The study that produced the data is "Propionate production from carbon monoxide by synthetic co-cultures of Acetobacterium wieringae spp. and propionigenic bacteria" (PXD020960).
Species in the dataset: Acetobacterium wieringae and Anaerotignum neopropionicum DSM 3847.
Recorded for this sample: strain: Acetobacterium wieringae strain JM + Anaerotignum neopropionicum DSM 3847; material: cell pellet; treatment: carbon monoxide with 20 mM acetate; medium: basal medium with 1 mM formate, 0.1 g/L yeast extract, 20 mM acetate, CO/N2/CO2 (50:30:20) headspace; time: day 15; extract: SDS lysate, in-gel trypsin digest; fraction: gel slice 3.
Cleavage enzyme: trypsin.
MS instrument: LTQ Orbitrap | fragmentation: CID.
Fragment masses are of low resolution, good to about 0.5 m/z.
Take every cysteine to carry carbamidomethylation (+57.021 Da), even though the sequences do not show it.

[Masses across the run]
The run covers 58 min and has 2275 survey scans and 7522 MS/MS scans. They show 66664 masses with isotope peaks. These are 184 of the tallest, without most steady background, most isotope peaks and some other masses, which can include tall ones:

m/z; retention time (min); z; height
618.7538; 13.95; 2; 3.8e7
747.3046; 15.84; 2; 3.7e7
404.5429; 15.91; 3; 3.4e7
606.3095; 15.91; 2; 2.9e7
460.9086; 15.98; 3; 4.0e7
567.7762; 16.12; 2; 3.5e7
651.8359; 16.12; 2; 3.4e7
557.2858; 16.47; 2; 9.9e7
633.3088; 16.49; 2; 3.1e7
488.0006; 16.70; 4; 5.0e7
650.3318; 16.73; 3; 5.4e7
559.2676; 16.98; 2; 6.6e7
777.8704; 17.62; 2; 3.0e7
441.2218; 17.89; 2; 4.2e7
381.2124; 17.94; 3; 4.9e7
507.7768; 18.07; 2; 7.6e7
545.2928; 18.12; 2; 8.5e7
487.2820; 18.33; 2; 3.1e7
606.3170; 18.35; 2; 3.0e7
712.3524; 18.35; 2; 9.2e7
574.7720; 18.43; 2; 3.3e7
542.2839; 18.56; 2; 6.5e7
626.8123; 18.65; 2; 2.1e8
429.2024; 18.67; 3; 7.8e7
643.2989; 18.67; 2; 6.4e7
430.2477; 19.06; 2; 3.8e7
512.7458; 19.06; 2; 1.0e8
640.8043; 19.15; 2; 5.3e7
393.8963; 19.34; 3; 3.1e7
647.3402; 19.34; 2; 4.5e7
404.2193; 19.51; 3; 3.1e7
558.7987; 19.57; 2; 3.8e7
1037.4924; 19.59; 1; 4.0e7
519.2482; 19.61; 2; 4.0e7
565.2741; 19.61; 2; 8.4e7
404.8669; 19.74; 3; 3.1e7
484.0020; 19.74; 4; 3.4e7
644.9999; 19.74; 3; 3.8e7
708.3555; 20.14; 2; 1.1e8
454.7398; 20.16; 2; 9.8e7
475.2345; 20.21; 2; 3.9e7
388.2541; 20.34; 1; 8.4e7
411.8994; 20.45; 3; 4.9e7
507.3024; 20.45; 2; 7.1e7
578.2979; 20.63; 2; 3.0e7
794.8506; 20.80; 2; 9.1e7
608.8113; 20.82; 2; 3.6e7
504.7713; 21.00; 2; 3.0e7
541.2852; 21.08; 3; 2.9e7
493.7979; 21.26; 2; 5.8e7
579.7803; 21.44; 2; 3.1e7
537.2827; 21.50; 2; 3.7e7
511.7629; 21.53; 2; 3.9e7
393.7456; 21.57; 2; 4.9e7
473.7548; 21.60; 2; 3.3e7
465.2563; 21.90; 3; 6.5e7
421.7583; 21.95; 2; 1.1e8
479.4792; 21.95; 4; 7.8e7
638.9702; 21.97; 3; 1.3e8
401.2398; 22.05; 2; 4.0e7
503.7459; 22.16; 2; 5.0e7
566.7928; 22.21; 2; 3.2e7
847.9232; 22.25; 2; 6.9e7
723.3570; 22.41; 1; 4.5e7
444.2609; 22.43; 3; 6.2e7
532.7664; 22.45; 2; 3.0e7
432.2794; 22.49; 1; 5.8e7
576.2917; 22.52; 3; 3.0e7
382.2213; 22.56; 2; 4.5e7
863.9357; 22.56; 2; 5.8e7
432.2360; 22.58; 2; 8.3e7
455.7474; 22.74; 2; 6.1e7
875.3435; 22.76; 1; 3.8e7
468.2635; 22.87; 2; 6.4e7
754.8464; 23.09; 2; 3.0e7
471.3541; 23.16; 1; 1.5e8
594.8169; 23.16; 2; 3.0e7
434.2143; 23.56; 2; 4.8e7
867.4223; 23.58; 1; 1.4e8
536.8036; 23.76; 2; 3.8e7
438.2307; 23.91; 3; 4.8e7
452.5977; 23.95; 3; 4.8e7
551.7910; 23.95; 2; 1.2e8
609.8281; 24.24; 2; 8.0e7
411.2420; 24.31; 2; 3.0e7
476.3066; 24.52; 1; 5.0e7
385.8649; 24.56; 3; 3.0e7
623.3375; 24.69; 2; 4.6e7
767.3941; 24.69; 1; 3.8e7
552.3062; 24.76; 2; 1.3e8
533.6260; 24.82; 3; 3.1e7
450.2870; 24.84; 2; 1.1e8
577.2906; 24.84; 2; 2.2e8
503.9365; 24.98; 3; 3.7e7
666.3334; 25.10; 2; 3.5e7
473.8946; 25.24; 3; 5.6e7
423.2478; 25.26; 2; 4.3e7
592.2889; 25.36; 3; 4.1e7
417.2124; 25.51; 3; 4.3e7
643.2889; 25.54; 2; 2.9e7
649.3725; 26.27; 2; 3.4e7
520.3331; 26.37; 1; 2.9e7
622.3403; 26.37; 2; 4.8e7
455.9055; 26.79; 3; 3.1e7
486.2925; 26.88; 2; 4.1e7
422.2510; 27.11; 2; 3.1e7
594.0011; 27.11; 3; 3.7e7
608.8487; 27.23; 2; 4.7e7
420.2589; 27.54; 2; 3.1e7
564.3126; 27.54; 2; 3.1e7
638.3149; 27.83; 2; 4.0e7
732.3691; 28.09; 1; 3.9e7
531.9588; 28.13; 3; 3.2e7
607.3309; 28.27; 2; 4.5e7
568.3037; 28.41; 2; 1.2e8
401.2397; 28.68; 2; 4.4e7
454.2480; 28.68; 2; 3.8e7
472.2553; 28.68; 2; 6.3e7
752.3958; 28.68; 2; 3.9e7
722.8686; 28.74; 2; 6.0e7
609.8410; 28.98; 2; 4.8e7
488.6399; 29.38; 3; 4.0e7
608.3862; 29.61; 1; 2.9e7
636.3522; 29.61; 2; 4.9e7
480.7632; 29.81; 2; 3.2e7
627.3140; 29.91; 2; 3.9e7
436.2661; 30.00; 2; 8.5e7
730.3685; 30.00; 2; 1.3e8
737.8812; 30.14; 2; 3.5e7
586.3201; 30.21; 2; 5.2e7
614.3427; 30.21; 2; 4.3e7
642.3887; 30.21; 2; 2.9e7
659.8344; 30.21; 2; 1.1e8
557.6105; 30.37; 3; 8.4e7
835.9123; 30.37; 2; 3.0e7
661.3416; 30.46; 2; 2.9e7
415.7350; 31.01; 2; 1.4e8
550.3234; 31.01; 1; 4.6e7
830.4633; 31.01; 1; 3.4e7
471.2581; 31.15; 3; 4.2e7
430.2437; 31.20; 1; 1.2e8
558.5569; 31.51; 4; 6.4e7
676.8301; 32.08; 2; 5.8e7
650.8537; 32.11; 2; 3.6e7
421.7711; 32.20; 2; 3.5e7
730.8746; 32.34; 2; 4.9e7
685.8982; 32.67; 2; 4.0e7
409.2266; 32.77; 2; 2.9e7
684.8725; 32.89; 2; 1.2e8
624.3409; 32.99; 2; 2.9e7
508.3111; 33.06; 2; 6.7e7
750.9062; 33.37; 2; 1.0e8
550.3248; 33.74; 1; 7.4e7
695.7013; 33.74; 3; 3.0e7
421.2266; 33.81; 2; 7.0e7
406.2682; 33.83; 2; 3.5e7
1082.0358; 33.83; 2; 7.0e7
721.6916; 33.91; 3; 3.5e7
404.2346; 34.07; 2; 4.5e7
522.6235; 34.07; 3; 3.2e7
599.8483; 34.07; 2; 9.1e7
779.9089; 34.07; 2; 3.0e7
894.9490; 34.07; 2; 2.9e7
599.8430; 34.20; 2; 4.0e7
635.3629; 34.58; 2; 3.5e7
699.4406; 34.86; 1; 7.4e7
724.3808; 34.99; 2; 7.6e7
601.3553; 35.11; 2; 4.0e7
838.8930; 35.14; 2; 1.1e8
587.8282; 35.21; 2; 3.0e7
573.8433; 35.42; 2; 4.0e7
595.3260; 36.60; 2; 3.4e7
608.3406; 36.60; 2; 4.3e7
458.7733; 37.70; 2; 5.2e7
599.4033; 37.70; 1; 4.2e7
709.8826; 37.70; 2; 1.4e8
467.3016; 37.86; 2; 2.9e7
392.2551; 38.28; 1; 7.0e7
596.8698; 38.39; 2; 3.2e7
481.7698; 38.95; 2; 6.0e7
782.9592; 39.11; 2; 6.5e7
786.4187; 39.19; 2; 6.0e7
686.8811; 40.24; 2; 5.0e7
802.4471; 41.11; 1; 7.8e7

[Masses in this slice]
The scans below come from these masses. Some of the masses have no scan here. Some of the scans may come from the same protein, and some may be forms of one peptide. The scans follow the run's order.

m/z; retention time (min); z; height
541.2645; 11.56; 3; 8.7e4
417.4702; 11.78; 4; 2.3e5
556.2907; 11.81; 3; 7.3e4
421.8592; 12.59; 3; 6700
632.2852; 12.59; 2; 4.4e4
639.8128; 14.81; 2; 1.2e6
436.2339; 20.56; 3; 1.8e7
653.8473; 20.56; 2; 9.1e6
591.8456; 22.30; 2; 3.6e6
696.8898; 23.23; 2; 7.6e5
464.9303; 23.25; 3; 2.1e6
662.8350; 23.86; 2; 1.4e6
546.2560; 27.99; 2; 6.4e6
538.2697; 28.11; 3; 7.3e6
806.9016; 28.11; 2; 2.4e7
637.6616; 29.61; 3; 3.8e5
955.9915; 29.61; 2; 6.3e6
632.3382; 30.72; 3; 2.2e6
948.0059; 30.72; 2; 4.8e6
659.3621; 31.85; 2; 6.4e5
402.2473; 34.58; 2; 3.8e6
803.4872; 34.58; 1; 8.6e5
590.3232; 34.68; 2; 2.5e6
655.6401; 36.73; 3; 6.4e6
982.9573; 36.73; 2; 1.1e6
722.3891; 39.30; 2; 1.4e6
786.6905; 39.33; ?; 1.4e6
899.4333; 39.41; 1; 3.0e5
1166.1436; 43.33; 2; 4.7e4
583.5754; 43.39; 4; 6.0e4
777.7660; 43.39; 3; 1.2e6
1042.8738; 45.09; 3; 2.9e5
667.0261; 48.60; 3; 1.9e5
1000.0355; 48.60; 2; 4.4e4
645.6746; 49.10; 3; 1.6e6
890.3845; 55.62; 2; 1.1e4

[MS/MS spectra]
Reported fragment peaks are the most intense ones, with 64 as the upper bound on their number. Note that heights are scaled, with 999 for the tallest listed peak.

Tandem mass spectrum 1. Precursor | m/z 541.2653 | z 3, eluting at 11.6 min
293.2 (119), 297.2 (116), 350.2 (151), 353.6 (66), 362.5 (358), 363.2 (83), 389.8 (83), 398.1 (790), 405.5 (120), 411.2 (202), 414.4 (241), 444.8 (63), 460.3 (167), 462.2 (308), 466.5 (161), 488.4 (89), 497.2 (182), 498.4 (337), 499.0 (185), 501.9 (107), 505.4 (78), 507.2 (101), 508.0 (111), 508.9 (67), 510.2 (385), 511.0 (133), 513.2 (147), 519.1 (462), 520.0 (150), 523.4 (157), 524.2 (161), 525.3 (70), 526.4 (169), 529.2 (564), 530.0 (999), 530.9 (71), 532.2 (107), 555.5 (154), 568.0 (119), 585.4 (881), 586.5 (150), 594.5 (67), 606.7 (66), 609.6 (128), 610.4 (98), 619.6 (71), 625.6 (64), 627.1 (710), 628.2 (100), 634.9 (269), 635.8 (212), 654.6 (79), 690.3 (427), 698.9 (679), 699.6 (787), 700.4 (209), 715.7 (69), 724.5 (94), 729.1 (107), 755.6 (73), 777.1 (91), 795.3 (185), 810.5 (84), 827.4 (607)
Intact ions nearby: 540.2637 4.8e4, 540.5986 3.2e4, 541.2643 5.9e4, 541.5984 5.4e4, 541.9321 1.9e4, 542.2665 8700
Marked peaks: 488.4 y4, 585.4 y5, 699.6 y6, 827.4 y7, 414.4 y7^2, 498.4 y9^2, 555.5 y10^2, 619.6 y11^2, 690.3 y13^2, 513.2 b5, 627.1 b6, 362.5 b7^2, 795.3 b8, 398.1 b8^2, 462.2 b9^2, 519.1 b10^2, 568.0 b11^2, 353.6 b7-H2O^2, 510.2 b10-H2O^2, 594.5 b12-H2O^2, 586.5 y5+i, 628.2 b6+i, 700.4 y6+i
Likeliest peptide: QNAAQNPAQNPAQNR (prob. 0.99)
From: Cupin domain protein (CLNEO_02990, A0A136WI01, Anaerotignum neopropionicum)

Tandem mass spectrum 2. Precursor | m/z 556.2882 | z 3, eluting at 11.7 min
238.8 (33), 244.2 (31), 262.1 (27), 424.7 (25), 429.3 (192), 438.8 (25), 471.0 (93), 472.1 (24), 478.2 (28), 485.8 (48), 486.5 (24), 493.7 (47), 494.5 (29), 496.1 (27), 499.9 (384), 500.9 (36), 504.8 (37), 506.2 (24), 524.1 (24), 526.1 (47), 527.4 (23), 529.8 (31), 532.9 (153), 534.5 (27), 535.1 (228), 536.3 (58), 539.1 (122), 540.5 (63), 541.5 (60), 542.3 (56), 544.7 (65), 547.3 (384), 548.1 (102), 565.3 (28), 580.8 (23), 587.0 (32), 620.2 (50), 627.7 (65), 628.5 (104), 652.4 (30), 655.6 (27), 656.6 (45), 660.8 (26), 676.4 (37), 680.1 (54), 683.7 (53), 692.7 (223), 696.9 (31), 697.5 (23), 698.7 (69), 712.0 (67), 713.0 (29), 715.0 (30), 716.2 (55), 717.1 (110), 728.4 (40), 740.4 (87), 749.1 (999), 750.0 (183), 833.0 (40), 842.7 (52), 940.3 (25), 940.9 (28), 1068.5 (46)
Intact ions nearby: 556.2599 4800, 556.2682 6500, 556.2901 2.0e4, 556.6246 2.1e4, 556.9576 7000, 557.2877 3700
Marked peaks: 429.3 y4, 485.8 y9^2, 692.7 y12^2, 749.1 y13^2, 499.9 y13^3, 532.9 y14^3, 471.0 b8^2, 506.2 b9^2, 696.9 b13^2
Likeliest peptide: AVIEM(+15.99)HKDAVQPGQK (prob. 0.99)
From: Adenine phosphoribosyltransferase (apt, A0A136WDQ2, Anaerotignum neopropionicum)

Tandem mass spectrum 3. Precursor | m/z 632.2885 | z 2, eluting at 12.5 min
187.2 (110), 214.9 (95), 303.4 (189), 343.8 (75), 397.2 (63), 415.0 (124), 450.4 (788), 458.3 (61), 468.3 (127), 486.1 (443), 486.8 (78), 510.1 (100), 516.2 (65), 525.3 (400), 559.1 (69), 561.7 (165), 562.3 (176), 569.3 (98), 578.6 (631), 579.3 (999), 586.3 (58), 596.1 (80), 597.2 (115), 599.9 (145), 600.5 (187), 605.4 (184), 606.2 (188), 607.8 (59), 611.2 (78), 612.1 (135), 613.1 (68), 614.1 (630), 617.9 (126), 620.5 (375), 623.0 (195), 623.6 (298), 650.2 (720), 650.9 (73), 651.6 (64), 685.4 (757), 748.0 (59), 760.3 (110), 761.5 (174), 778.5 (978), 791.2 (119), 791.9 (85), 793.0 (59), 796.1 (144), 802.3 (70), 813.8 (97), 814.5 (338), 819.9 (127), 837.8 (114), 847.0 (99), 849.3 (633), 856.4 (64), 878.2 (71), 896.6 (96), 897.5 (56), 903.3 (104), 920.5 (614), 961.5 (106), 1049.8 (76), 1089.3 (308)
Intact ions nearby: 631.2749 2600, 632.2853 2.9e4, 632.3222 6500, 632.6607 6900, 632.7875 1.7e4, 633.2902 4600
Marked peaks: 303.4 y2, 450.4 y3, 579.3 y4, 650.2 y5, 778.5 y6, 849.3 y7, 920.5 y8, 525.3 y9^2, 486.1 b5, 614.1 b6, 685.4 b7, 814.5 b8, 961.5 b9, 1089.3 b10, 562.3 y4-NH3, 397.2 b4-H2O, 468.3 b5-H2O, 597.2 b6-NH3, 187.2 a2, 458.3 a5, 586.3 a6, 623.6 parent-H2O^2
Likeliest peptide: DVEAAQAEM(+15.99)QR (prob. 0.99)
From: HTH-type transcriptional regulator LutR (lutR_2, A0A136WIF2, Anaerotignum neopropionicum)

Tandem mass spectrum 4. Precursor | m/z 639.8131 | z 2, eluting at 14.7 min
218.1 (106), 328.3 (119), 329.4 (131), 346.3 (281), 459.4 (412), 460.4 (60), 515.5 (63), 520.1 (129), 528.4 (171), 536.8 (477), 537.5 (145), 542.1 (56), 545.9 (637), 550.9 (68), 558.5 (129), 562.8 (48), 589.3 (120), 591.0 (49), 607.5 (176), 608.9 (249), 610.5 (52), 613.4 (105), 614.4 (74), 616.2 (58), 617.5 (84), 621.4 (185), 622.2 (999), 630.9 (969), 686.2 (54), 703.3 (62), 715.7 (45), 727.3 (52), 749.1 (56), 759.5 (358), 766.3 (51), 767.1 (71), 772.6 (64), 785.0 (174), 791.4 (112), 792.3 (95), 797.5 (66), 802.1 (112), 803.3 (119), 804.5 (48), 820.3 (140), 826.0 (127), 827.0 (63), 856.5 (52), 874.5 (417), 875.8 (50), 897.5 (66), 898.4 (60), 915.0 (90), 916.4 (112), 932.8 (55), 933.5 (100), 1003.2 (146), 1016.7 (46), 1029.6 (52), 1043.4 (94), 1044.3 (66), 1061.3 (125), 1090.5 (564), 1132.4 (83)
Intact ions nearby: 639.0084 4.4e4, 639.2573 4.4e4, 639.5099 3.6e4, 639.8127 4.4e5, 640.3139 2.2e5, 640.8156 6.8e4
Marked peaks: 218.1 y2, 346.3 y3, 459.4 y4, 558.5 y5, 759.5 y7, 874.5 y8, 1090.5 y10, 545.9 y10^2, 589.3 y11^2, 520.1 b5, 820.3 b8, 933.5 b9, 1061.3 b10, 1132.4 b11, 328.3 y3-H2O, 856.5 y8-H2O, 536.8 y10-H2O^2, 616.2 b6-H2O, 703.3 b7-H2O, 803.3 b8-NH3, 916.4 b9-NH3, 1043.4 b10-H2O, 630.9 parent-H2O^2, 460.4 y4+i, 804.5 b8-NH3+i, 1044.3 b10-H2O+i
Likeliest peptide: TSSEDNSVIQAK (prob. 0.99)
From: ABC transporter substrate-binding protein (FXB42_13520, A0A5D0WK49, Acetobacterium wieringae)

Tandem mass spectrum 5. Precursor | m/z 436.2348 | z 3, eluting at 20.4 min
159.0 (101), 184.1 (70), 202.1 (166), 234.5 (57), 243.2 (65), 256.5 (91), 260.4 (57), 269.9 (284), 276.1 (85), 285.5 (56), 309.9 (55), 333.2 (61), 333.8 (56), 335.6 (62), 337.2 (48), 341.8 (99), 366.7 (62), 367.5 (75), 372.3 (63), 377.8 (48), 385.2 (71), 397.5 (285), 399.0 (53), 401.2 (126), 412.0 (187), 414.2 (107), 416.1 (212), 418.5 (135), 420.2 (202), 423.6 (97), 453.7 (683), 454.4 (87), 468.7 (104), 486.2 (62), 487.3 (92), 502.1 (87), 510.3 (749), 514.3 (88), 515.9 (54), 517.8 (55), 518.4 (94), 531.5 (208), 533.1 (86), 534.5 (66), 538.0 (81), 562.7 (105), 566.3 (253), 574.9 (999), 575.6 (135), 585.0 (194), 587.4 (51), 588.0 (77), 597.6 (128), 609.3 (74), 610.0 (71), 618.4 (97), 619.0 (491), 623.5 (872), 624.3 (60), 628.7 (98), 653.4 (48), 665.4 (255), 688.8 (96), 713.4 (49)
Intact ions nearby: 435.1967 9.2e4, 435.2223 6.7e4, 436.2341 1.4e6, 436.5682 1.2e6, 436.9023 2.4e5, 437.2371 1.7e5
Marked peaks: 276.1 y2, 665.4 y5, 333.2 y5^2, 397.5 y6^2, 453.7 y7^2, 510.3 y8^2, 574.9 y9^2, 618.4 y10^2, 159.0 b2, 401.2 b4, 514.3 b5
Likeliest peptide: ASELIKPYEEK (prob. 0.99)
From: Ribosome-recycling factor (frr, A0A136WFA6, Anaerotignum neopropionicum)

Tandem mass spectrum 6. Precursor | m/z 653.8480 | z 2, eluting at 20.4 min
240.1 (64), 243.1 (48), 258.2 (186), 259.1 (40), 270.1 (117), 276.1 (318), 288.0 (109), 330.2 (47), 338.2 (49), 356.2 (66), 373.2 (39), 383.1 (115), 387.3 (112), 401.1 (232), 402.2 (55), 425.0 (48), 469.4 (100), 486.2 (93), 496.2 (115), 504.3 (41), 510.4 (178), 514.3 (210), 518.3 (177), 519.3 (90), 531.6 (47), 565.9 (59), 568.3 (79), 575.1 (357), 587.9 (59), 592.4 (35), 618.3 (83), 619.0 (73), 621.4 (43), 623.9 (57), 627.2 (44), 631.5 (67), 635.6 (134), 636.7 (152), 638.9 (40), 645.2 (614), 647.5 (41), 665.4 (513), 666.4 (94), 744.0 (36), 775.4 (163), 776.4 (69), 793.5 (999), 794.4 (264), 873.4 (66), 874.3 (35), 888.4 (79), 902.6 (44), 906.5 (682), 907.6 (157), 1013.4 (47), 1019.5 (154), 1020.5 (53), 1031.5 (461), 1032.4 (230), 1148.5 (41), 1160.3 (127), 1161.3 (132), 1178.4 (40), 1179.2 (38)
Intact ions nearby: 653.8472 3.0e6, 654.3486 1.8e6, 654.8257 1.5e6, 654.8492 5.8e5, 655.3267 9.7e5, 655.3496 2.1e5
Same neutral mass as scan 5, in a different charge state and at about the same time. Recurring here: that scan's b4, b5, y2, y5, y8^2, y9^2 and y10^2.
Marked peaks: 276.1 y2, 568.3 y4, 665.4 y5, 793.5 y6, 906.5 y7, 1019.5 y8, 510.4 y8^2, 1148.5 y9, 575.1 y9^2, 618.3 y10^2, 288.0 b3, 401.1 b4, 514.3 b5, 902.6 b8, 1031.5 b9, 258.2 y2-H2O, 387.3 y3-H2O, 775.4 y6-H2O, 888.4 y7-H2O, 270.1 b3-H2O, 383.1 b4-H2O, 496.2 b5-H2O, 1013.4 b9-H2O, 373.2 a4, 486.2 a5, 645.2 parent-H2O^2, 402.2 b4+i, 666.4 y5+i, 794.4 y6+i, 907.6 y7+i, 1020.5 y8+i, 1032.4 b9+i
Likeliest peptide: ASELIKPYEEK (prob. 0.99)
From: Ribosome-recycling factor (frr, A0A136WFA6, Anaerotignum neopropionicum)

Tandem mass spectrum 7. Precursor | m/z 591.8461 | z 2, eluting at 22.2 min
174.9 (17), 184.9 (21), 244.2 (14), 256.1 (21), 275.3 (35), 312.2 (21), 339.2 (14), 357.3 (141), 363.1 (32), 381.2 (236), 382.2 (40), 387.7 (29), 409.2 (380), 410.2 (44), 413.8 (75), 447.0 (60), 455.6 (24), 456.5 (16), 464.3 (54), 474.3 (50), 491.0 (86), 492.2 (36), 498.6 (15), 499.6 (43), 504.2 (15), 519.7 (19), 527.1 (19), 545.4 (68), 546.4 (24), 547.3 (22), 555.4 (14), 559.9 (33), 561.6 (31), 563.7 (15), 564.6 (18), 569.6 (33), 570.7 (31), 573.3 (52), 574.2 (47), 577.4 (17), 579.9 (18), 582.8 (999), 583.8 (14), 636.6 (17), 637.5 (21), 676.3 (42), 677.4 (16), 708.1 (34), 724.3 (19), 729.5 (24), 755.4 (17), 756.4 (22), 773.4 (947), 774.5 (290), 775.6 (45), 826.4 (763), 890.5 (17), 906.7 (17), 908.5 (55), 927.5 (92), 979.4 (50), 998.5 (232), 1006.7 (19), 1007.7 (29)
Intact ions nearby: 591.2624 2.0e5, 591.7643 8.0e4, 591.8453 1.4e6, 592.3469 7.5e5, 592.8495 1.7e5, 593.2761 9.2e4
Marked peaks: 275.3 y3, 729.5 y8, 826.4 y9, 413.8 y9^2, 927.5 y10, 464.3 y10^2, 998.5 y11, 184.9 b2, 256.1 b3, 357.3 b4, 908.5 b10, 979.4 b11, 491.0 y11-H2O^2, 582.8 parent-H2O^2
Likeliest peptide: AIATPAAQAIAGK (prob. 0.99)
From: ABC transporter substrate-binding protein (FXB42_13520, A0A5D0WK49, Acetobacterium wieringae)

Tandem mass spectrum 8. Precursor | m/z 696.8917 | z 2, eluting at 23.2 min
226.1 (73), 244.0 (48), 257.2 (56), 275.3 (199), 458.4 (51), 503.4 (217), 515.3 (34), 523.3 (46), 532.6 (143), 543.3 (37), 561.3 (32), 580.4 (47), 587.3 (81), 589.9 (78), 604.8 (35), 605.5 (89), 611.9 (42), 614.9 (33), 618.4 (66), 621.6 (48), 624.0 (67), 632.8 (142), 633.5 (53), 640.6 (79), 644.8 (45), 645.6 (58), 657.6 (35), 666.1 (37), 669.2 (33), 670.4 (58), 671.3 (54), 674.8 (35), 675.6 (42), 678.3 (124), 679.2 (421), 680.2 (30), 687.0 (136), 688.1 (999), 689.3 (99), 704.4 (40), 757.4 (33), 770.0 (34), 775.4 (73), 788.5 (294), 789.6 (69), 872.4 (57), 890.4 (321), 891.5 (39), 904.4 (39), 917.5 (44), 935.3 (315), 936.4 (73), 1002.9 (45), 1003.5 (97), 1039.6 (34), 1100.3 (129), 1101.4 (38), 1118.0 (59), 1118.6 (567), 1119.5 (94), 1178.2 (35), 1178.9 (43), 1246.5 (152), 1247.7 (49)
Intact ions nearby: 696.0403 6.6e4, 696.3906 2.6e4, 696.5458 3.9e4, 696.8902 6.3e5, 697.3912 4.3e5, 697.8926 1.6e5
Marked peaks: 275.3 y2, 503.4 y4, 618.4 y5, 788.5 y7, 935.3 y8, 532.6 y9^2, 589.9 y10^2, 458.4 b4, 605.5 b5, 704.4 b6, 775.4 b7, 890.4 b8, 1003.5 b9, 1118.6 b10, 1246.5 b11, 257.2 y2-H2O, 917.5 y8-H2O, 587.3 b5-H2O, 757.4 b7-H2O, 872.4 b8-H2O, 688.1 parent-H2O^2, 789.6 y7+i, 891.5 b8+i, 936.4 y8+i, 1119.5 b10+i, 1247.7 b11+i
Likeliest peptide: LTDKFVADIDKK (prob. 0.99)
From: Ribosome-recycling factor (frr, A0A136WFA6, Anaerotignum neopropionicum)

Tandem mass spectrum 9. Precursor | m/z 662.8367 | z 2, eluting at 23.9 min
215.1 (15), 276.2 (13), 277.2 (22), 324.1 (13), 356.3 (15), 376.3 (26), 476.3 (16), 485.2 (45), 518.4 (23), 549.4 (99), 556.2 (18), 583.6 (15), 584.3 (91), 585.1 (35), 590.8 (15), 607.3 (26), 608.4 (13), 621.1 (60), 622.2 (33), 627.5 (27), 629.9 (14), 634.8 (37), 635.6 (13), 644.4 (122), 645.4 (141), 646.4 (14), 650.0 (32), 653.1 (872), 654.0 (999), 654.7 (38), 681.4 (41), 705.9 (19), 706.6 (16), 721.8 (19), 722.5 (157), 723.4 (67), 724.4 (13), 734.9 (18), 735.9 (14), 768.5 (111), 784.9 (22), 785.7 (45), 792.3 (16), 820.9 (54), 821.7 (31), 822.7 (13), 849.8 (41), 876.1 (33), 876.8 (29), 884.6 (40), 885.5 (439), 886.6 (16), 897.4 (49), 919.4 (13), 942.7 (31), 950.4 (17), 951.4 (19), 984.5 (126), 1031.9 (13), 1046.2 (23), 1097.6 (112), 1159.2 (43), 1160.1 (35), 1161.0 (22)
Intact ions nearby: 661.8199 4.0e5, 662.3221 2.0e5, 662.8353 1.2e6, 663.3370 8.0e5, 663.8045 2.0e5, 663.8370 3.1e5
Marked peaks: 276.2 y2, 518.4 y4, 681.4 y5, 768.5 y6, 897.4 y7, 984.5 y8, 1097.6 y9, 549.4 y9^2, 644.4 b6, 627.5 b6-NH3, 654.0 parent-H2O^2
Likeliest peptide: QVISESYEIEK (prob. 0.99)
From: Putative DNA-binding transcriptional regulator (ACWI_11880, A0A1F2PK64, Acetobacterium wieringae)

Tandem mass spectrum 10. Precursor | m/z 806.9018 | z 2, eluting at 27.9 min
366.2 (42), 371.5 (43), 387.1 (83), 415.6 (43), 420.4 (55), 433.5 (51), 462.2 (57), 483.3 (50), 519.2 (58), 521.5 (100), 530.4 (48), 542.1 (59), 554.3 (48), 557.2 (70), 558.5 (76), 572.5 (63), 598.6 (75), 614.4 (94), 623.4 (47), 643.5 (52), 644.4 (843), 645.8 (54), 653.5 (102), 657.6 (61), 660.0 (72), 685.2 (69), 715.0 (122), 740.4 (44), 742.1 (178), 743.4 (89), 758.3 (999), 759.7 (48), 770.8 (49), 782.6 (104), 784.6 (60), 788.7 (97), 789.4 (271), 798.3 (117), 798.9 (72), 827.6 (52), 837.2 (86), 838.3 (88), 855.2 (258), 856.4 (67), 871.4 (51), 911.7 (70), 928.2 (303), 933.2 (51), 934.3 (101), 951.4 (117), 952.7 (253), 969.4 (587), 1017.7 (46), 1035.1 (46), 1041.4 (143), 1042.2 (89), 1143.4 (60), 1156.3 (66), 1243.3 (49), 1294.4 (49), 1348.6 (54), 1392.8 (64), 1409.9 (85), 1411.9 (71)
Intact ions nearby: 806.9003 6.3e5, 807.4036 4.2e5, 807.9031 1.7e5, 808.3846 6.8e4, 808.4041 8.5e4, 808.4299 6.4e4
Marked peaks: 644.4 y6, 758.3 y7, 871.4 y8, 928.2 y9, 1041.4 y10, 521.5 y10^2, 1156.3 y11, 657.6 y13^2, 715.0 y14^2, 685.2 b7, 742.1 b8, 855.2 b9, 969.4 b10, 1294.4 b13, 837.2 b9-H2O, 838.3 b9-NH3, 951.4 b10-H2O, 856.4 b9+i, 1042.2 y10+i
Likeliest peptide: AINASDLGLNPNNDGK (prob. 0.99)
From: Ribosome-recycling factor (frr, A0A136WFA6, Anaerotignum neopropionicum)

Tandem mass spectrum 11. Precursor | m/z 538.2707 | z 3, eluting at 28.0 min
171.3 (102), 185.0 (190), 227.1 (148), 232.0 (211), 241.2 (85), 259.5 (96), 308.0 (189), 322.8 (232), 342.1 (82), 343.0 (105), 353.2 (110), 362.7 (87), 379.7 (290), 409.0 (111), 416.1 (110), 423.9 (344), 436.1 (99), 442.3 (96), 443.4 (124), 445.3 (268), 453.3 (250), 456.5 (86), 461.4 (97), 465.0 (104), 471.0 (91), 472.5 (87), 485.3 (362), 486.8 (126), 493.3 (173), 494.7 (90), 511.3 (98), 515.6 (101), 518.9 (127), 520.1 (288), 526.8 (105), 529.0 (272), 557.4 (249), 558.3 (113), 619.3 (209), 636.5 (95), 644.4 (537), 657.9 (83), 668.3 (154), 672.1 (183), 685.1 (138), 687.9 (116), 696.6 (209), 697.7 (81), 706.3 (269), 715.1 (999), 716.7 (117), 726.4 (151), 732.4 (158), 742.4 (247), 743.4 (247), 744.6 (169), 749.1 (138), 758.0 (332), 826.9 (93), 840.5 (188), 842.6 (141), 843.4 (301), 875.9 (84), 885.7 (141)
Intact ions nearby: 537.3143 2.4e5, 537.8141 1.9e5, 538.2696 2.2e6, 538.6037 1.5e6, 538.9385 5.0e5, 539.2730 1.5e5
The same neutral mass as scan 10, at another charge and at about the same time. Shared peaks include scan 10's b8, y6, y7, y13^2 and y14^2.
Marked peaks: 644.4 y6, 758.0 y7, 436.1 y8^2, 465.0 y9^2, 657.9 y13^2, 715.1 y14^2, 185.0 b2, 742.4 b8, 485.3 b10^2, 353.2 b4-NH3, 668.3 b7-NH3
Likeliest peptide: AINASDLGLNPNNDGK (prob. 0.90)
From: Ribosome-recycling factor (frr, A0A136WFA6, Anaerotignum neopropionicum)

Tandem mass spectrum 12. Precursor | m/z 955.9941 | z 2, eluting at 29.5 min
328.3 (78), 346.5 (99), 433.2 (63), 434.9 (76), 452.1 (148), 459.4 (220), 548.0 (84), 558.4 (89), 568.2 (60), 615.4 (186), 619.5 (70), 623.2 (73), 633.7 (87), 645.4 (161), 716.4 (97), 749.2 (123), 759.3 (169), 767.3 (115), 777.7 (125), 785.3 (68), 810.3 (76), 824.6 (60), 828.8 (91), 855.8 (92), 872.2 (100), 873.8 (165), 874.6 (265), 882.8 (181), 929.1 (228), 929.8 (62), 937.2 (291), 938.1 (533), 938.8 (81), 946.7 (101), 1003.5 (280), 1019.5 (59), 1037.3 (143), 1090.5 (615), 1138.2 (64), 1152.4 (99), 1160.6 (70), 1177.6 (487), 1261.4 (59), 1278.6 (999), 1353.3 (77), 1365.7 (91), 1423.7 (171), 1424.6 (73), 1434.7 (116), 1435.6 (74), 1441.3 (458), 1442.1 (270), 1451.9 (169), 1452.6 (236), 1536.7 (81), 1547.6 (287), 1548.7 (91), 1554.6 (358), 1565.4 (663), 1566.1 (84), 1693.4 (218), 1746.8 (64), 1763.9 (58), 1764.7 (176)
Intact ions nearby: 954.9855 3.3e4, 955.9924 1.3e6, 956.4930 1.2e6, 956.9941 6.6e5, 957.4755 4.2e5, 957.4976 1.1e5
Relative to scan 4, the neutral mass is about 632.36 Da heavier. Recurring here: that scan's y4, y5, y7, y8 and y10. Moved by the same mass: that scan's b5 to 1152.4 (b11 here), b8 to 1452.6 (b14 here), b11 to 1764.7 (b17 here).
Marked peaks: 459.4 y4, 558.4 y5, 645.4 y6, 759.3 y7, 874.6 y8, 1003.5 y9, 1090.5 y10, 1177.6 y11, 1278.6 y12, 1441.3 y13, 1554.6 y14, 777.7 y14^2, 855.8 y16^2, 1037.3 b10, 1152.4 b11, 1452.6 b14, 1764.7 b17, 328.3 y3-H2O, 1160.6 y11-NH3, 1261.4 y12-NH3, 1423.7 y13-H2O, 1536.7 y14-H2O, 452.1 b5-H2O, 615.4 b6-H2O, 716.4 b7-H2O, 1019.5 b10-H2O, 1434.7 b14-H2O, 1746.8 b17-H2O, 946.7 parent-H2O^2
Likeliest peptide: TVGVLYTSSEDNSVIQAK (prob. 0.99)
From: ABC transporter substrate-binding protein (FXB42_13520, A0A5D0WK49, Acetobacterium wieringae)

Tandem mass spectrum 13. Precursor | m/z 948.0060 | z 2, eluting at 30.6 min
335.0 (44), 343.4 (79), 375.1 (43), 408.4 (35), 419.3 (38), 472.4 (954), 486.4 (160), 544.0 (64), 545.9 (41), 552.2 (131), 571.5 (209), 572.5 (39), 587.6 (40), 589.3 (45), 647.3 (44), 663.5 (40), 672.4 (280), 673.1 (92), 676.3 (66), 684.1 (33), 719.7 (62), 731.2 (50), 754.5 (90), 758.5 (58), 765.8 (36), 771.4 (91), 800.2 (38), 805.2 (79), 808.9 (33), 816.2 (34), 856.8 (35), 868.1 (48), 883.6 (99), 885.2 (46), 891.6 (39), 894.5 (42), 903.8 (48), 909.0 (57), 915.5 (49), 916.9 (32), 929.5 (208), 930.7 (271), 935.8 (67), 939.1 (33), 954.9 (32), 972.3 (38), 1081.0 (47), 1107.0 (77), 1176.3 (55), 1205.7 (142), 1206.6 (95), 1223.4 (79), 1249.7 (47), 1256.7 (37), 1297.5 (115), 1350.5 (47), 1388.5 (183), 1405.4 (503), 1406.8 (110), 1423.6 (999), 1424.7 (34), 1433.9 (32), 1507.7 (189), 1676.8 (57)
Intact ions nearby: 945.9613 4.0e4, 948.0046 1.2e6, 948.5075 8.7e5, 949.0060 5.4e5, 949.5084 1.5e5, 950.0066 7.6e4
Marked peaks: 375.1 y3, 472.4 y4, 571.5 y5, 672.4 y6, 771.4 y7, 1297.5 y12, 1507.7 y14, 754.5 y14^2, 1223.4 b12, 1423.6 b14, 1205.7 b12-H2O, 1406.8 b14-NH3, 939.1 parent-H2O^2, 572.5 y5+i, 1424.7 b14+i
Likeliest peptide: GTQTPINQIGNVTVPEAR (prob. 0.99)
From: Ribosome-recycling factor (frr, A0A136WFA6, Anaerotignum neopropionicum)

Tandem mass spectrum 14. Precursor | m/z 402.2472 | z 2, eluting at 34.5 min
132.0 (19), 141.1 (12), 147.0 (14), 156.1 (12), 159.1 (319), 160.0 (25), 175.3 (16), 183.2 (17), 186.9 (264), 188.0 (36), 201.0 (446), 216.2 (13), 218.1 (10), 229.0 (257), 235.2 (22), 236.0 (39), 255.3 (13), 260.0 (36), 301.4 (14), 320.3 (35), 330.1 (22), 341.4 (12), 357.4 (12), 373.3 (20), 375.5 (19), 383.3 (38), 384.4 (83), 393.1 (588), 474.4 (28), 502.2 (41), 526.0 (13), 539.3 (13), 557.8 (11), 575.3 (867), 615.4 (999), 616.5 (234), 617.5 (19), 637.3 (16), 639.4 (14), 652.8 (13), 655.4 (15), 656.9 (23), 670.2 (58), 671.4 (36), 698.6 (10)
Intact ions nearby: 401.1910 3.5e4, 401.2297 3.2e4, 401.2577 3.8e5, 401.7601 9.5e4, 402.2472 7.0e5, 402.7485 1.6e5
Marked peaks: 260.0 y2, 474.4 y4, 575.3 y5, 229.0 b2, 330.1 b3, 201.0 a2, 393.1 parent-H2O^2
Likeliest peptide: DITTLLK (prob. 0.95)
From: Adenine phosphoribosyltransferase (apt, A0A136WDQ2, Anaerotignum neopropionicum)

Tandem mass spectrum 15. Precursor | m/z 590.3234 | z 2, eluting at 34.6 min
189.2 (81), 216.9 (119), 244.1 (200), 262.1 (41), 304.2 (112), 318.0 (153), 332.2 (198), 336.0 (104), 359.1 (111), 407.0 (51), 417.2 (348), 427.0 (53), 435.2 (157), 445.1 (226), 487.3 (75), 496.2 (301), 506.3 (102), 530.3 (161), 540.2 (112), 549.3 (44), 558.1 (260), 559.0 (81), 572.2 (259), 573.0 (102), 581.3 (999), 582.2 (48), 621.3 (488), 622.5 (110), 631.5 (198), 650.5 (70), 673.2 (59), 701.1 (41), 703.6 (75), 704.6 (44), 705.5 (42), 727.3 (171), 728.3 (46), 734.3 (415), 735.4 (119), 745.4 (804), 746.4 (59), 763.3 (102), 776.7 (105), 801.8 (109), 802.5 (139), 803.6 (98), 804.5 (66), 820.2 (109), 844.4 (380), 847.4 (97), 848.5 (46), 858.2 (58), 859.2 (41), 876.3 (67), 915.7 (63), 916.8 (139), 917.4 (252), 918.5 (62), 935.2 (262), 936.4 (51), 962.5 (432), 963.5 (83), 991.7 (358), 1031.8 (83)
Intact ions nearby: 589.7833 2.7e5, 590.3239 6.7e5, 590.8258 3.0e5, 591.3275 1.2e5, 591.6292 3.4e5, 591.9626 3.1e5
Marked peaks: 304.2 y2, 417.2 y3, 530.3 y4, 631.5 y5, 745.4 y6, 844.4 y7, 991.7 y8, 496.2 y8^2, 189.2 b2, 336.0 b3, 435.2 b4, 549.3 b5, 650.5 b6, 763.3 b7, 876.3 b8, 487.3 y8-H2O^2, 318.0 b3-H2O, 581.3 parent-H2O^2
Likeliest peptide: STFVNTLIER (prob. 0.99)
From: Probable GTP-binding protein EngB (yihA, A0ABY6HAA6, Acetobacterium wieringae)

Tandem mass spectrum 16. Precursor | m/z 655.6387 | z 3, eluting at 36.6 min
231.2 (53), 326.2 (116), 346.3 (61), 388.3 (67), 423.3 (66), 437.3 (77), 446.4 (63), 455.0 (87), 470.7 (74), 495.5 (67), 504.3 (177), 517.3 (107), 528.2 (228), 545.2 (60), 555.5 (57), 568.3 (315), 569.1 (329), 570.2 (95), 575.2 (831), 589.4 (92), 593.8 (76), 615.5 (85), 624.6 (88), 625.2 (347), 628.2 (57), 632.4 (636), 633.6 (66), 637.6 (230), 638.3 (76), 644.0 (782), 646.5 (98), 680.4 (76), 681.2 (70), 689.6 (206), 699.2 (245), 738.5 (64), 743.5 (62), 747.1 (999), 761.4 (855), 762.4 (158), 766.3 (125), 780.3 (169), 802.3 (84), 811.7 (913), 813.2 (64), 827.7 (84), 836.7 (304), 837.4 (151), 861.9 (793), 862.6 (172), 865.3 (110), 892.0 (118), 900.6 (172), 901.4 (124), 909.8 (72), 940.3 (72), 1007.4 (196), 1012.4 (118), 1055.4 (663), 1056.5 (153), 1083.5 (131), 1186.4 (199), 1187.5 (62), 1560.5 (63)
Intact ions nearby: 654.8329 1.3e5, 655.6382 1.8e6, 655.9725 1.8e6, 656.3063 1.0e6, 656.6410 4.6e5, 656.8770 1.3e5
Marked peaks: 388.3 y3, 517.3 y4, 632.4 y5, 761.4 y6, 1007.4 y8, 504.3 y8^2, 568.3 y9^2, 625.2 y10^2, 689.6 y11^2, 747.1 y12^2, 811.7 y13^2, 861.9 y14^2, 575.2 y14^3, 743.5 y6-H2O, 680.4 y11-H2O^2, 326.2 b3-H2O, 699.2 b6-H2O, 470.7 b8-H2O^2, 528.2 b9-H2O^2, 593.8 b10-H2O^2, 780.3 b13-H2O^2, 633.6 y5+i, 762.4 y6+i
Likeliest peptide: EITEDELKDMEDEIQK (prob. 0.99)
From: Ribosome-recycling factor (frr, A0A136WFA6, Anaerotignum neopropionicum)

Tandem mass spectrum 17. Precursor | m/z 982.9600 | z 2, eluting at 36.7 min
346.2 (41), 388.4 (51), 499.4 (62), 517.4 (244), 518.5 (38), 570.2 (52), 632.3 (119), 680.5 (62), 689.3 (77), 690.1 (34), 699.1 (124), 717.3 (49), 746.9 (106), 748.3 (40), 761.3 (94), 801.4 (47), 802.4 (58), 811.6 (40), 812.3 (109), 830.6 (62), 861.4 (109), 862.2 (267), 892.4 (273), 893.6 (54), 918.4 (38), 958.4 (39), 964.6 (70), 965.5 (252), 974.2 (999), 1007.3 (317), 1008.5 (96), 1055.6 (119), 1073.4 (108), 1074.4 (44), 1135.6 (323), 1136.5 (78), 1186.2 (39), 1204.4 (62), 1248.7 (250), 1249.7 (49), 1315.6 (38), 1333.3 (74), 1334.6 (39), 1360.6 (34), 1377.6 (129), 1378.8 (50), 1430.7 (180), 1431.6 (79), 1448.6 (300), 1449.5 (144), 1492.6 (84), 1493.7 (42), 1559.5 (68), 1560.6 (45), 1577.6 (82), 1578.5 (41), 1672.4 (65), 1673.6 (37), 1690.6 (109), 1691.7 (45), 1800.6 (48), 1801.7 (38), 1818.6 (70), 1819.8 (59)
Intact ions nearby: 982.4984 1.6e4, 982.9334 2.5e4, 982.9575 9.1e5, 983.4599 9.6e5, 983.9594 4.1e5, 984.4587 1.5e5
Same neutral mass as scan 16, at another charge and at about the same time. Recurring here: that scan's y3, y4, y5, y6, y8, y12^2, y13^2 and y14^2.
Marked peaks: 388.4 y3, 517.4 y4, 632.3 y5, 761.3 y6, 892.4 y7, 1007.3 y8, 1135.6 y9, 1248.7 y10, 1377.6 y11, 1492.6 y12, 746.9 y12^2, 811.6 y13^2, 862.2 y14^2, 918.4 y15^2, 717.3 b6, 958.4 b8, 1073.4 b9, 1204.4 b10, 1333.3 b11, 1448.6 b12, 1577.6 b13, 1690.6 b14, 1818.6 b15, 1360.6 y11-NH3, 570.2 b5-H2O, 699.1 b6-H2O, 812.3 b7-H2O, 1055.6 b9-H2O, 1315.6 b11-H2O, 1430.7 b12-H2O, 1559.5 b13-H2O, 1800.6 b15-H2O, 802.4 a7, 974.2 parent-H2O^2, 518.5 y4+i, 893.6 y7+i, 1074.4 b9+i, 1136.5 y9+i, 1249.7 y10+i, 1449.5 b12+i, 1493.7 y12+i, 1578.5 b13+i, 1691.7 b14+i, 1819.8 b15+i
Likeliest peptide: EITEDELKDMEDEIQK (prob. 0.99)
From: Ribosome-recycling factor (frr, A0A136WFA6, Anaerotignum neopropionicum)

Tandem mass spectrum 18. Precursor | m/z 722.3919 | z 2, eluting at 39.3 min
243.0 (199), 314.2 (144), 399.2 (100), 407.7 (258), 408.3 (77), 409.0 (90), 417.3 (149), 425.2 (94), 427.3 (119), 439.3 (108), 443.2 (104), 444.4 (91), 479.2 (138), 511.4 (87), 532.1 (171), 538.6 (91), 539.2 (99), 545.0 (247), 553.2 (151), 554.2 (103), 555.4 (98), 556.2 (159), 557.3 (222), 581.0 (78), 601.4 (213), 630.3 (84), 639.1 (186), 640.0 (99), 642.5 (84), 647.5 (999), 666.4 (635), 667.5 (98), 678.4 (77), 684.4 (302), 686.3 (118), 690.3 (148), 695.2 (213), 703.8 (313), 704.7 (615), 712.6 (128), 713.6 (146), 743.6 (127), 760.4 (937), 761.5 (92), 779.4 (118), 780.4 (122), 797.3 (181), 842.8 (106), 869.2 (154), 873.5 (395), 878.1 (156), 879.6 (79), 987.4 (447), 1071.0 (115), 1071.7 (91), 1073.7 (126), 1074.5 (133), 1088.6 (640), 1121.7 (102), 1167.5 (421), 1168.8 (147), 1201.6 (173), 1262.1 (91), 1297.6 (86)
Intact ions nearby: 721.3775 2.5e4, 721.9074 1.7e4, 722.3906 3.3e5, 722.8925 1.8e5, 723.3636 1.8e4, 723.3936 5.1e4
Marked peaks: 417.3 y4, 532.1 y5, 647.5 y6, 760.4 y7, 873.5 y8, 987.4 y9, 1088.6 y10, 545.0 y10^2, 1201.6 y11, 601.4 y11^2, 243.0 b2, 684.4 b6, 797.3 b7, 1297.6 b12, 399.2 y4-H2O, 630.3 y6-NH3, 439.3 b4-H2O, 553.2 b5-H2O, 666.4 b6-H2O, 779.4 b7-H2O, 780.4 b7-NH3, 713.6 parent-H2O^2, 667.5 b6-H2O+i, 761.5 y7+i
Likeliest peptide: EIITNLLDDNGVK (prob. 0.99)
From: 5'-nucleotidase (ACWI_27780, A0A1F2PDZ3, Acetobacterium wieringae)

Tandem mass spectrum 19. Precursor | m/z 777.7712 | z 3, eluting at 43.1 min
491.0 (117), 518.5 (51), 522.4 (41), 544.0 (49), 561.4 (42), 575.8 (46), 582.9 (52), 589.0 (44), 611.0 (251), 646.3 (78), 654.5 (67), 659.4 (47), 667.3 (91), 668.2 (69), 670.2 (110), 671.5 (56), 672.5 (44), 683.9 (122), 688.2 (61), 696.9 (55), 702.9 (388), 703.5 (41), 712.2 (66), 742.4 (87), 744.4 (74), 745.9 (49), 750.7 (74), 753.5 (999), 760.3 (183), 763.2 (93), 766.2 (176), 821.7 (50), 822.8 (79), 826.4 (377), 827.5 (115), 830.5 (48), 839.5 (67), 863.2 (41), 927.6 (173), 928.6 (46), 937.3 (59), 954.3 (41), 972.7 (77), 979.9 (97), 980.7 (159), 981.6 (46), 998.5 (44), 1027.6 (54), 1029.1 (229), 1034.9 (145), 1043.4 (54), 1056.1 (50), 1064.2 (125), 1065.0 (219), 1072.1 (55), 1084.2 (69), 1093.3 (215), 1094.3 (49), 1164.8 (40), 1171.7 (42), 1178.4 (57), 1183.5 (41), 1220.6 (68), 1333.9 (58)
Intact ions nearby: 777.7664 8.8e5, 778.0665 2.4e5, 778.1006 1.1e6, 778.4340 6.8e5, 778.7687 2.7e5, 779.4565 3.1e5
Compared with scan 7, this peptide measures about 1148.61 Da heavier. The peaks in common include that scan's y9, y10 and y11.
Marked peaks: 826.4 y9, 927.6 y10, 998.5 y11, 1220.6 b11, 611.0 b11^2, 667.3 b12^2, 702.9 b13^2, 753.5 b14^2, 972.7 b19^2, 1029.1 b20^2, 1065.0 b21^2, 1093.3 b22^2, 491.0 y11-H2O^2, 827.5 y9+i, 928.6 y10+i
Likeliest peptide: FVSNKVDM(+15.99)VLAIATPAAQAIAGK (prob. 0.90)
From: ABC transporter substrate-binding protein (FXB42_13520, A0A5D0WK49, Acetobacterium wieringae)

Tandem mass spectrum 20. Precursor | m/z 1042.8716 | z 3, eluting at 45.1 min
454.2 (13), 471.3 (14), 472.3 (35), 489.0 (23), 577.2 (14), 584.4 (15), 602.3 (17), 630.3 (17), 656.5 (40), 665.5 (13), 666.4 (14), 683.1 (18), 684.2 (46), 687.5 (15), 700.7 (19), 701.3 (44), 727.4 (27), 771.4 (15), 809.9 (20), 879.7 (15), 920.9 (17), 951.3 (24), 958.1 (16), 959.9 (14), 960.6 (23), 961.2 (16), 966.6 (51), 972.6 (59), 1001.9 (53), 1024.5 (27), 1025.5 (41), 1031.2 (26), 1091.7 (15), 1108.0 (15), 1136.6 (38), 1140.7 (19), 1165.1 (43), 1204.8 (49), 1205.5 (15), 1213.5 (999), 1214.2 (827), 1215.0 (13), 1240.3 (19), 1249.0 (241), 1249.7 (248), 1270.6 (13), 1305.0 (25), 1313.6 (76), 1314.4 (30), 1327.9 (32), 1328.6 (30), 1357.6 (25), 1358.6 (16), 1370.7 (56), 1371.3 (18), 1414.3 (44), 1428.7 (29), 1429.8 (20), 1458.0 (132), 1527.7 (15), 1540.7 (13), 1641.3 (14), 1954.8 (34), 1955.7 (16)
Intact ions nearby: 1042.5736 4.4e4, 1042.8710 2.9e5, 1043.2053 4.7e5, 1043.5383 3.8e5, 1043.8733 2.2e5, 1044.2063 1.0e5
Marked peaks: 472.3 y4, 1001.9 y18^2, 1136.6 y21^2, 1165.1 y22^2, 1213.5 y23^2, 1249.0 y24^2, 1313.6 y25^2, 1414.3 y27^2, 1458.0 y28^2, 701.3 b7, 1328.6 b26^2, 1204.8 y23-H2O^2, 727.4 b16-H2O^2
Likeliest peptide: LVSSNEAPGGNVSGTTDMNPIKEQIDLLVK (prob. 0.99)
From: ABC transporter substrate-binding protein (FXB42_13520, A0A5D0WK49, Acetobacterium wieringae)

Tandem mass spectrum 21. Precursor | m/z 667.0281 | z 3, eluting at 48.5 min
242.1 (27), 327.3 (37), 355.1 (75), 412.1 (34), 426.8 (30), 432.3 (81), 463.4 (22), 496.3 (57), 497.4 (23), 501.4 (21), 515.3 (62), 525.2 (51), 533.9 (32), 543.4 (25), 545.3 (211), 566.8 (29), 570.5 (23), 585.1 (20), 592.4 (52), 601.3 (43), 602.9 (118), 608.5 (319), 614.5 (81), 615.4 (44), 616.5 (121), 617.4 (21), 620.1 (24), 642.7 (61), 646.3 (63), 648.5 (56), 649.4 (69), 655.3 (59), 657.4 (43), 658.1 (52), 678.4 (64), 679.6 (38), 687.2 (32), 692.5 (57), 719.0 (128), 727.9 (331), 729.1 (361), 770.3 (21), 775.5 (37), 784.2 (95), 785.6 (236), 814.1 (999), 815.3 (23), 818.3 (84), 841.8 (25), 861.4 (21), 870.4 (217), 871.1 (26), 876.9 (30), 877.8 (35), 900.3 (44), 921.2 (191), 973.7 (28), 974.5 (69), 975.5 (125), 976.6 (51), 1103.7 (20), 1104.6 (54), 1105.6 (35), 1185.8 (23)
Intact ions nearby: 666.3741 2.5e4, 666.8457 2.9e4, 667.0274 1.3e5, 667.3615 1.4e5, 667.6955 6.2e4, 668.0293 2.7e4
Marked peaks: 432.3 y4, 545.3 y5, 616.5 y6, 533.9 y10^2, 729.1 y13^2, 785.6 y14^2, 814.1 y15^2, 870.4 y16^2, 921.2 y17^2, 543.4 b6, 692.5 b13^2, 727.9 b14^2, 784.2 b15^2, 877.8 b17^2, 608.5 y17-H2O^3, 719.0 b14-H2O^2, 614.5 a7 or y17^3, 617.4 y6+i
Likeliest peptide: SATIGIVQYVDHVALDAAR (prob. 0.99)
From: ABC transporter substrate-binding protein (FXB42_13520, A0A5D0WK49, Acetobacterium wieringae)

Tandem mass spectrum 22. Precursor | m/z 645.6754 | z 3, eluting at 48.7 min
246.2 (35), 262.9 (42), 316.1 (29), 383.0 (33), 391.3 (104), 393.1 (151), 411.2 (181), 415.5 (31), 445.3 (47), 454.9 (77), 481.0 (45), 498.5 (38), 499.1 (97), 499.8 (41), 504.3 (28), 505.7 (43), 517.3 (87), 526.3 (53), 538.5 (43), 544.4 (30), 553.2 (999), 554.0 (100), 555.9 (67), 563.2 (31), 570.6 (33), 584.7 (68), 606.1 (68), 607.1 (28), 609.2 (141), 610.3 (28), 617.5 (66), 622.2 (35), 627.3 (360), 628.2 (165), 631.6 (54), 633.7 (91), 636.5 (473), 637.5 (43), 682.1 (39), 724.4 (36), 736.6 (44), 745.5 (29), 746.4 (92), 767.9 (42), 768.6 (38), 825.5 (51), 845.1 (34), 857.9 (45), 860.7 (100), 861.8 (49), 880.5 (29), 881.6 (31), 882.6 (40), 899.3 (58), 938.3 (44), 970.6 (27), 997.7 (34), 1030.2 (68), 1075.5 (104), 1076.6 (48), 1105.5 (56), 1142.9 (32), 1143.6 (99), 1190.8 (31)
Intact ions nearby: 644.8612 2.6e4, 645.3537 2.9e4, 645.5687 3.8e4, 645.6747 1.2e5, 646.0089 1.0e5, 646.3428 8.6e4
Marked peaks: 246.2 y2, 609.2 y5, 724.4 y6, 938.3 y8, 746.4 y14^2, 445.3 b4, 768.6 b7, 997.7 b10, 499.1 b10^2, 627.3 a6, 610.3 y5+i
Likeliest peptide: TTEIPILGTAITDYEAAR (prob. 0.90)
From: ABC transporter substrate-binding protein (FXB42_13520, A0A5D0WK49, Acetobacterium wieringae)

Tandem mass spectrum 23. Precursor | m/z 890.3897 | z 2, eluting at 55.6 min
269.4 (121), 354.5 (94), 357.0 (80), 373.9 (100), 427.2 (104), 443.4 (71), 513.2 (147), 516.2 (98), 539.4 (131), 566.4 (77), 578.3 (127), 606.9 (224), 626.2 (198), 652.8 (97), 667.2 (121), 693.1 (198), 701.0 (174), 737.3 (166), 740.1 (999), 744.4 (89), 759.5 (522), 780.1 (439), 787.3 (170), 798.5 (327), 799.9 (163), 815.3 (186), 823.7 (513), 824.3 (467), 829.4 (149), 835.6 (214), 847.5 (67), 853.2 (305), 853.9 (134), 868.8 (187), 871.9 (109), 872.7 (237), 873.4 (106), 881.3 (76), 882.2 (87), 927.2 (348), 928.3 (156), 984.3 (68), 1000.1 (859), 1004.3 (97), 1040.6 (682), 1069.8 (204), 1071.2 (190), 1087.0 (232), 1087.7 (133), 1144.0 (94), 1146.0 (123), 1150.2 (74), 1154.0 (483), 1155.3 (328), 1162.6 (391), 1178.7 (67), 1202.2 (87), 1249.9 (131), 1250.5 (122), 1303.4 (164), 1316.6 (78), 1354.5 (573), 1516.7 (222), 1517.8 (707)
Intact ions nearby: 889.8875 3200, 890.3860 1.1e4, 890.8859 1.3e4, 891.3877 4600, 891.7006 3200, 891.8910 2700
Marked peaks: 626.2 y5, 740.1 y6, 853.2 y7, 1000.1 y8, 1202.2 y10, 578.3 b5, 693.1 b6, 780.1 b7, 927.2 b8, 1354.5 b12, 881.3 parent-H2O^2, 928.3 b8+i
Likeliest peptide: ISDDFDSFLNSLYED (prob. 0.99)
From: SMI1/KNR4 family protein (FXB42_06135, A0A5D0WS05, Acetobacterium wieringae)

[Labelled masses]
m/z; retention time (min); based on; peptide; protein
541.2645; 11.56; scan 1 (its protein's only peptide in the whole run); QNAAQNPAQNPAQNR; Cupin domain protein (A0A136WI01) (rests on one peptide)
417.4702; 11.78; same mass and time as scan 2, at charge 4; AVIEM(+15.99)HKDAVQPGQK; apt
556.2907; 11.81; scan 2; AVIEM(+15.99)HKDAVQPGQK; apt
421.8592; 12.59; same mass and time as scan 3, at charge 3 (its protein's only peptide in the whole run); DVEAAQAEM(+15.99)QR; HTH-type transcriptional regulator LutR (A0A136WIF2) (rests on one peptide)
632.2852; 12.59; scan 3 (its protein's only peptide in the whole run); DVEAAQAEM(+15.99)QR; HTH-type transcriptional regulator LutR (A0A136WIF2) (rests on one peptide)
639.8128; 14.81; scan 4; TSSEDNSVIQAK; ABC transporter substrate-binding protein (A0A5D0WK49)
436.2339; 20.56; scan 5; ASELIKPYEEK; frr
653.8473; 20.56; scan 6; ASELIKPYEEK; frr
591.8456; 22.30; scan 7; AIATPAAQAIAGK; ABC transporter substrate-binding protein (A0A5D0WK49)
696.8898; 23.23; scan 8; LTDKFVADIDKK; frr
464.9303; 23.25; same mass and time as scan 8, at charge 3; LTDKFVADIDKK; frr
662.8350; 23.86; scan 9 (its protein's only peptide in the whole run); QVISESYEIEK; Putative DNA-binding transcriptional regulator (A0A1F2PK64) (rests on one peptide)
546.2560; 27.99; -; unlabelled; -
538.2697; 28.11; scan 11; AINASDLGLNPNNDGK; frr
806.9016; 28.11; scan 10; AINASDLGLNPNNDGK; frr
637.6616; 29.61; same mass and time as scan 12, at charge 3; TVGVLYTSSEDNSVIQAK; ABC transporter substrate-binding protein (A0A5D0WK49)
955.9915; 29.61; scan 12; TVGVLYTSSEDNSVIQAK; ABC transporter substrate-binding protein (A0A5D0WK49)
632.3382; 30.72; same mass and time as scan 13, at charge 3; GTQTPINQIGNVTVPEAR; frr
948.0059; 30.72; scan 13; GTQTPINQIGNVTVPEAR; frr
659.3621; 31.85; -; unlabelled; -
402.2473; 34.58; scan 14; DITTLLK; apt
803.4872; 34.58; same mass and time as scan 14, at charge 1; DITTLLK; apt
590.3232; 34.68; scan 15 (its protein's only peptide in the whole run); STFVNTLIER; yihA (rests on one peptide)
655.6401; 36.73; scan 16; EITEDELKDMEDEIQK; frr
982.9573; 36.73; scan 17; EITEDELKDMEDEIQK; frr
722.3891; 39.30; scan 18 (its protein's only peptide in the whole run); EIITNLLDDNGVK; 5'-nucleotidase (A0A1F2PDZ3) (rests on one peptide)
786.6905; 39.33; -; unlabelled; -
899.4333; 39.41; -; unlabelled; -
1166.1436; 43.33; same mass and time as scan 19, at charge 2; FVSNKVDM(+15.99)VLAIATPAAQAIAGK; ABC transporter substrate-binding protein (A0A5D0WK49)
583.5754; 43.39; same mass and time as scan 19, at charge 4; FVSNKVDM(+15.99)VLAIATPAAQAIAGK; ABC transporter substrate-binding protein (A0A5D0WK49)
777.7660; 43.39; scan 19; FVSNKVDM(+15.99)VLAIATPAAQAIAGK; ABC transporter substrate-binding protein (A0A5D0WK49)
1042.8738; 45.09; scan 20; LVSSNEAPGGNVSGTTDMNPIKEQIDLLVK; ABC transporter substrate-binding protein (A0A5D0WK49)
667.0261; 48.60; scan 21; SATIGIVQYVDHVALDAAR; ABC transporter substrate-binding protein (A0A5D0WK49)
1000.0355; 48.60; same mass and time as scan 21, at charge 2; SATIGIVQYVDHVALDAAR; ABC transporter substrate-binding protein (A0A5D0WK49)
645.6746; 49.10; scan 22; TTEIPILGTAITDYEAAR; ABC transporter substrate-binding protein (A0A5D0WK49)
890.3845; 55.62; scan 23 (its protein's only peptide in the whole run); ISDDFDSFLNSLYED; SMI1/KNR4 family protein (A0A5D0WS05) (rests on one peptide)

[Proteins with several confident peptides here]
- Scans 2 and 14: 2 peptides of Adenine phosphoribosyltransferase (apt, A0A136WDQ2, Anaerotignum neopropionicum). These scans cover residues 22-28 and 99-113 of its 170 residues.
- Scans 4, 7, 12, 19, 20, 21 and 22: 7 peptides of ABC transporter substrate-binding protein (FXB42_13520, A0A5D0WK49, Acetobacterium wieringae). These scans cover residues 37-55, 94-164 and 171-188 of its 332 residues.
- Scans 5, 6, 8, 10, 11, 13, 16 and 17: 5 peptides of Ribosome-recycling factor (frr, A0A136WFA6, Anaerotignum neopropionicum). These scans cover residues 2-12, 46-63, 81-96 and 147-174 of its 185 residues.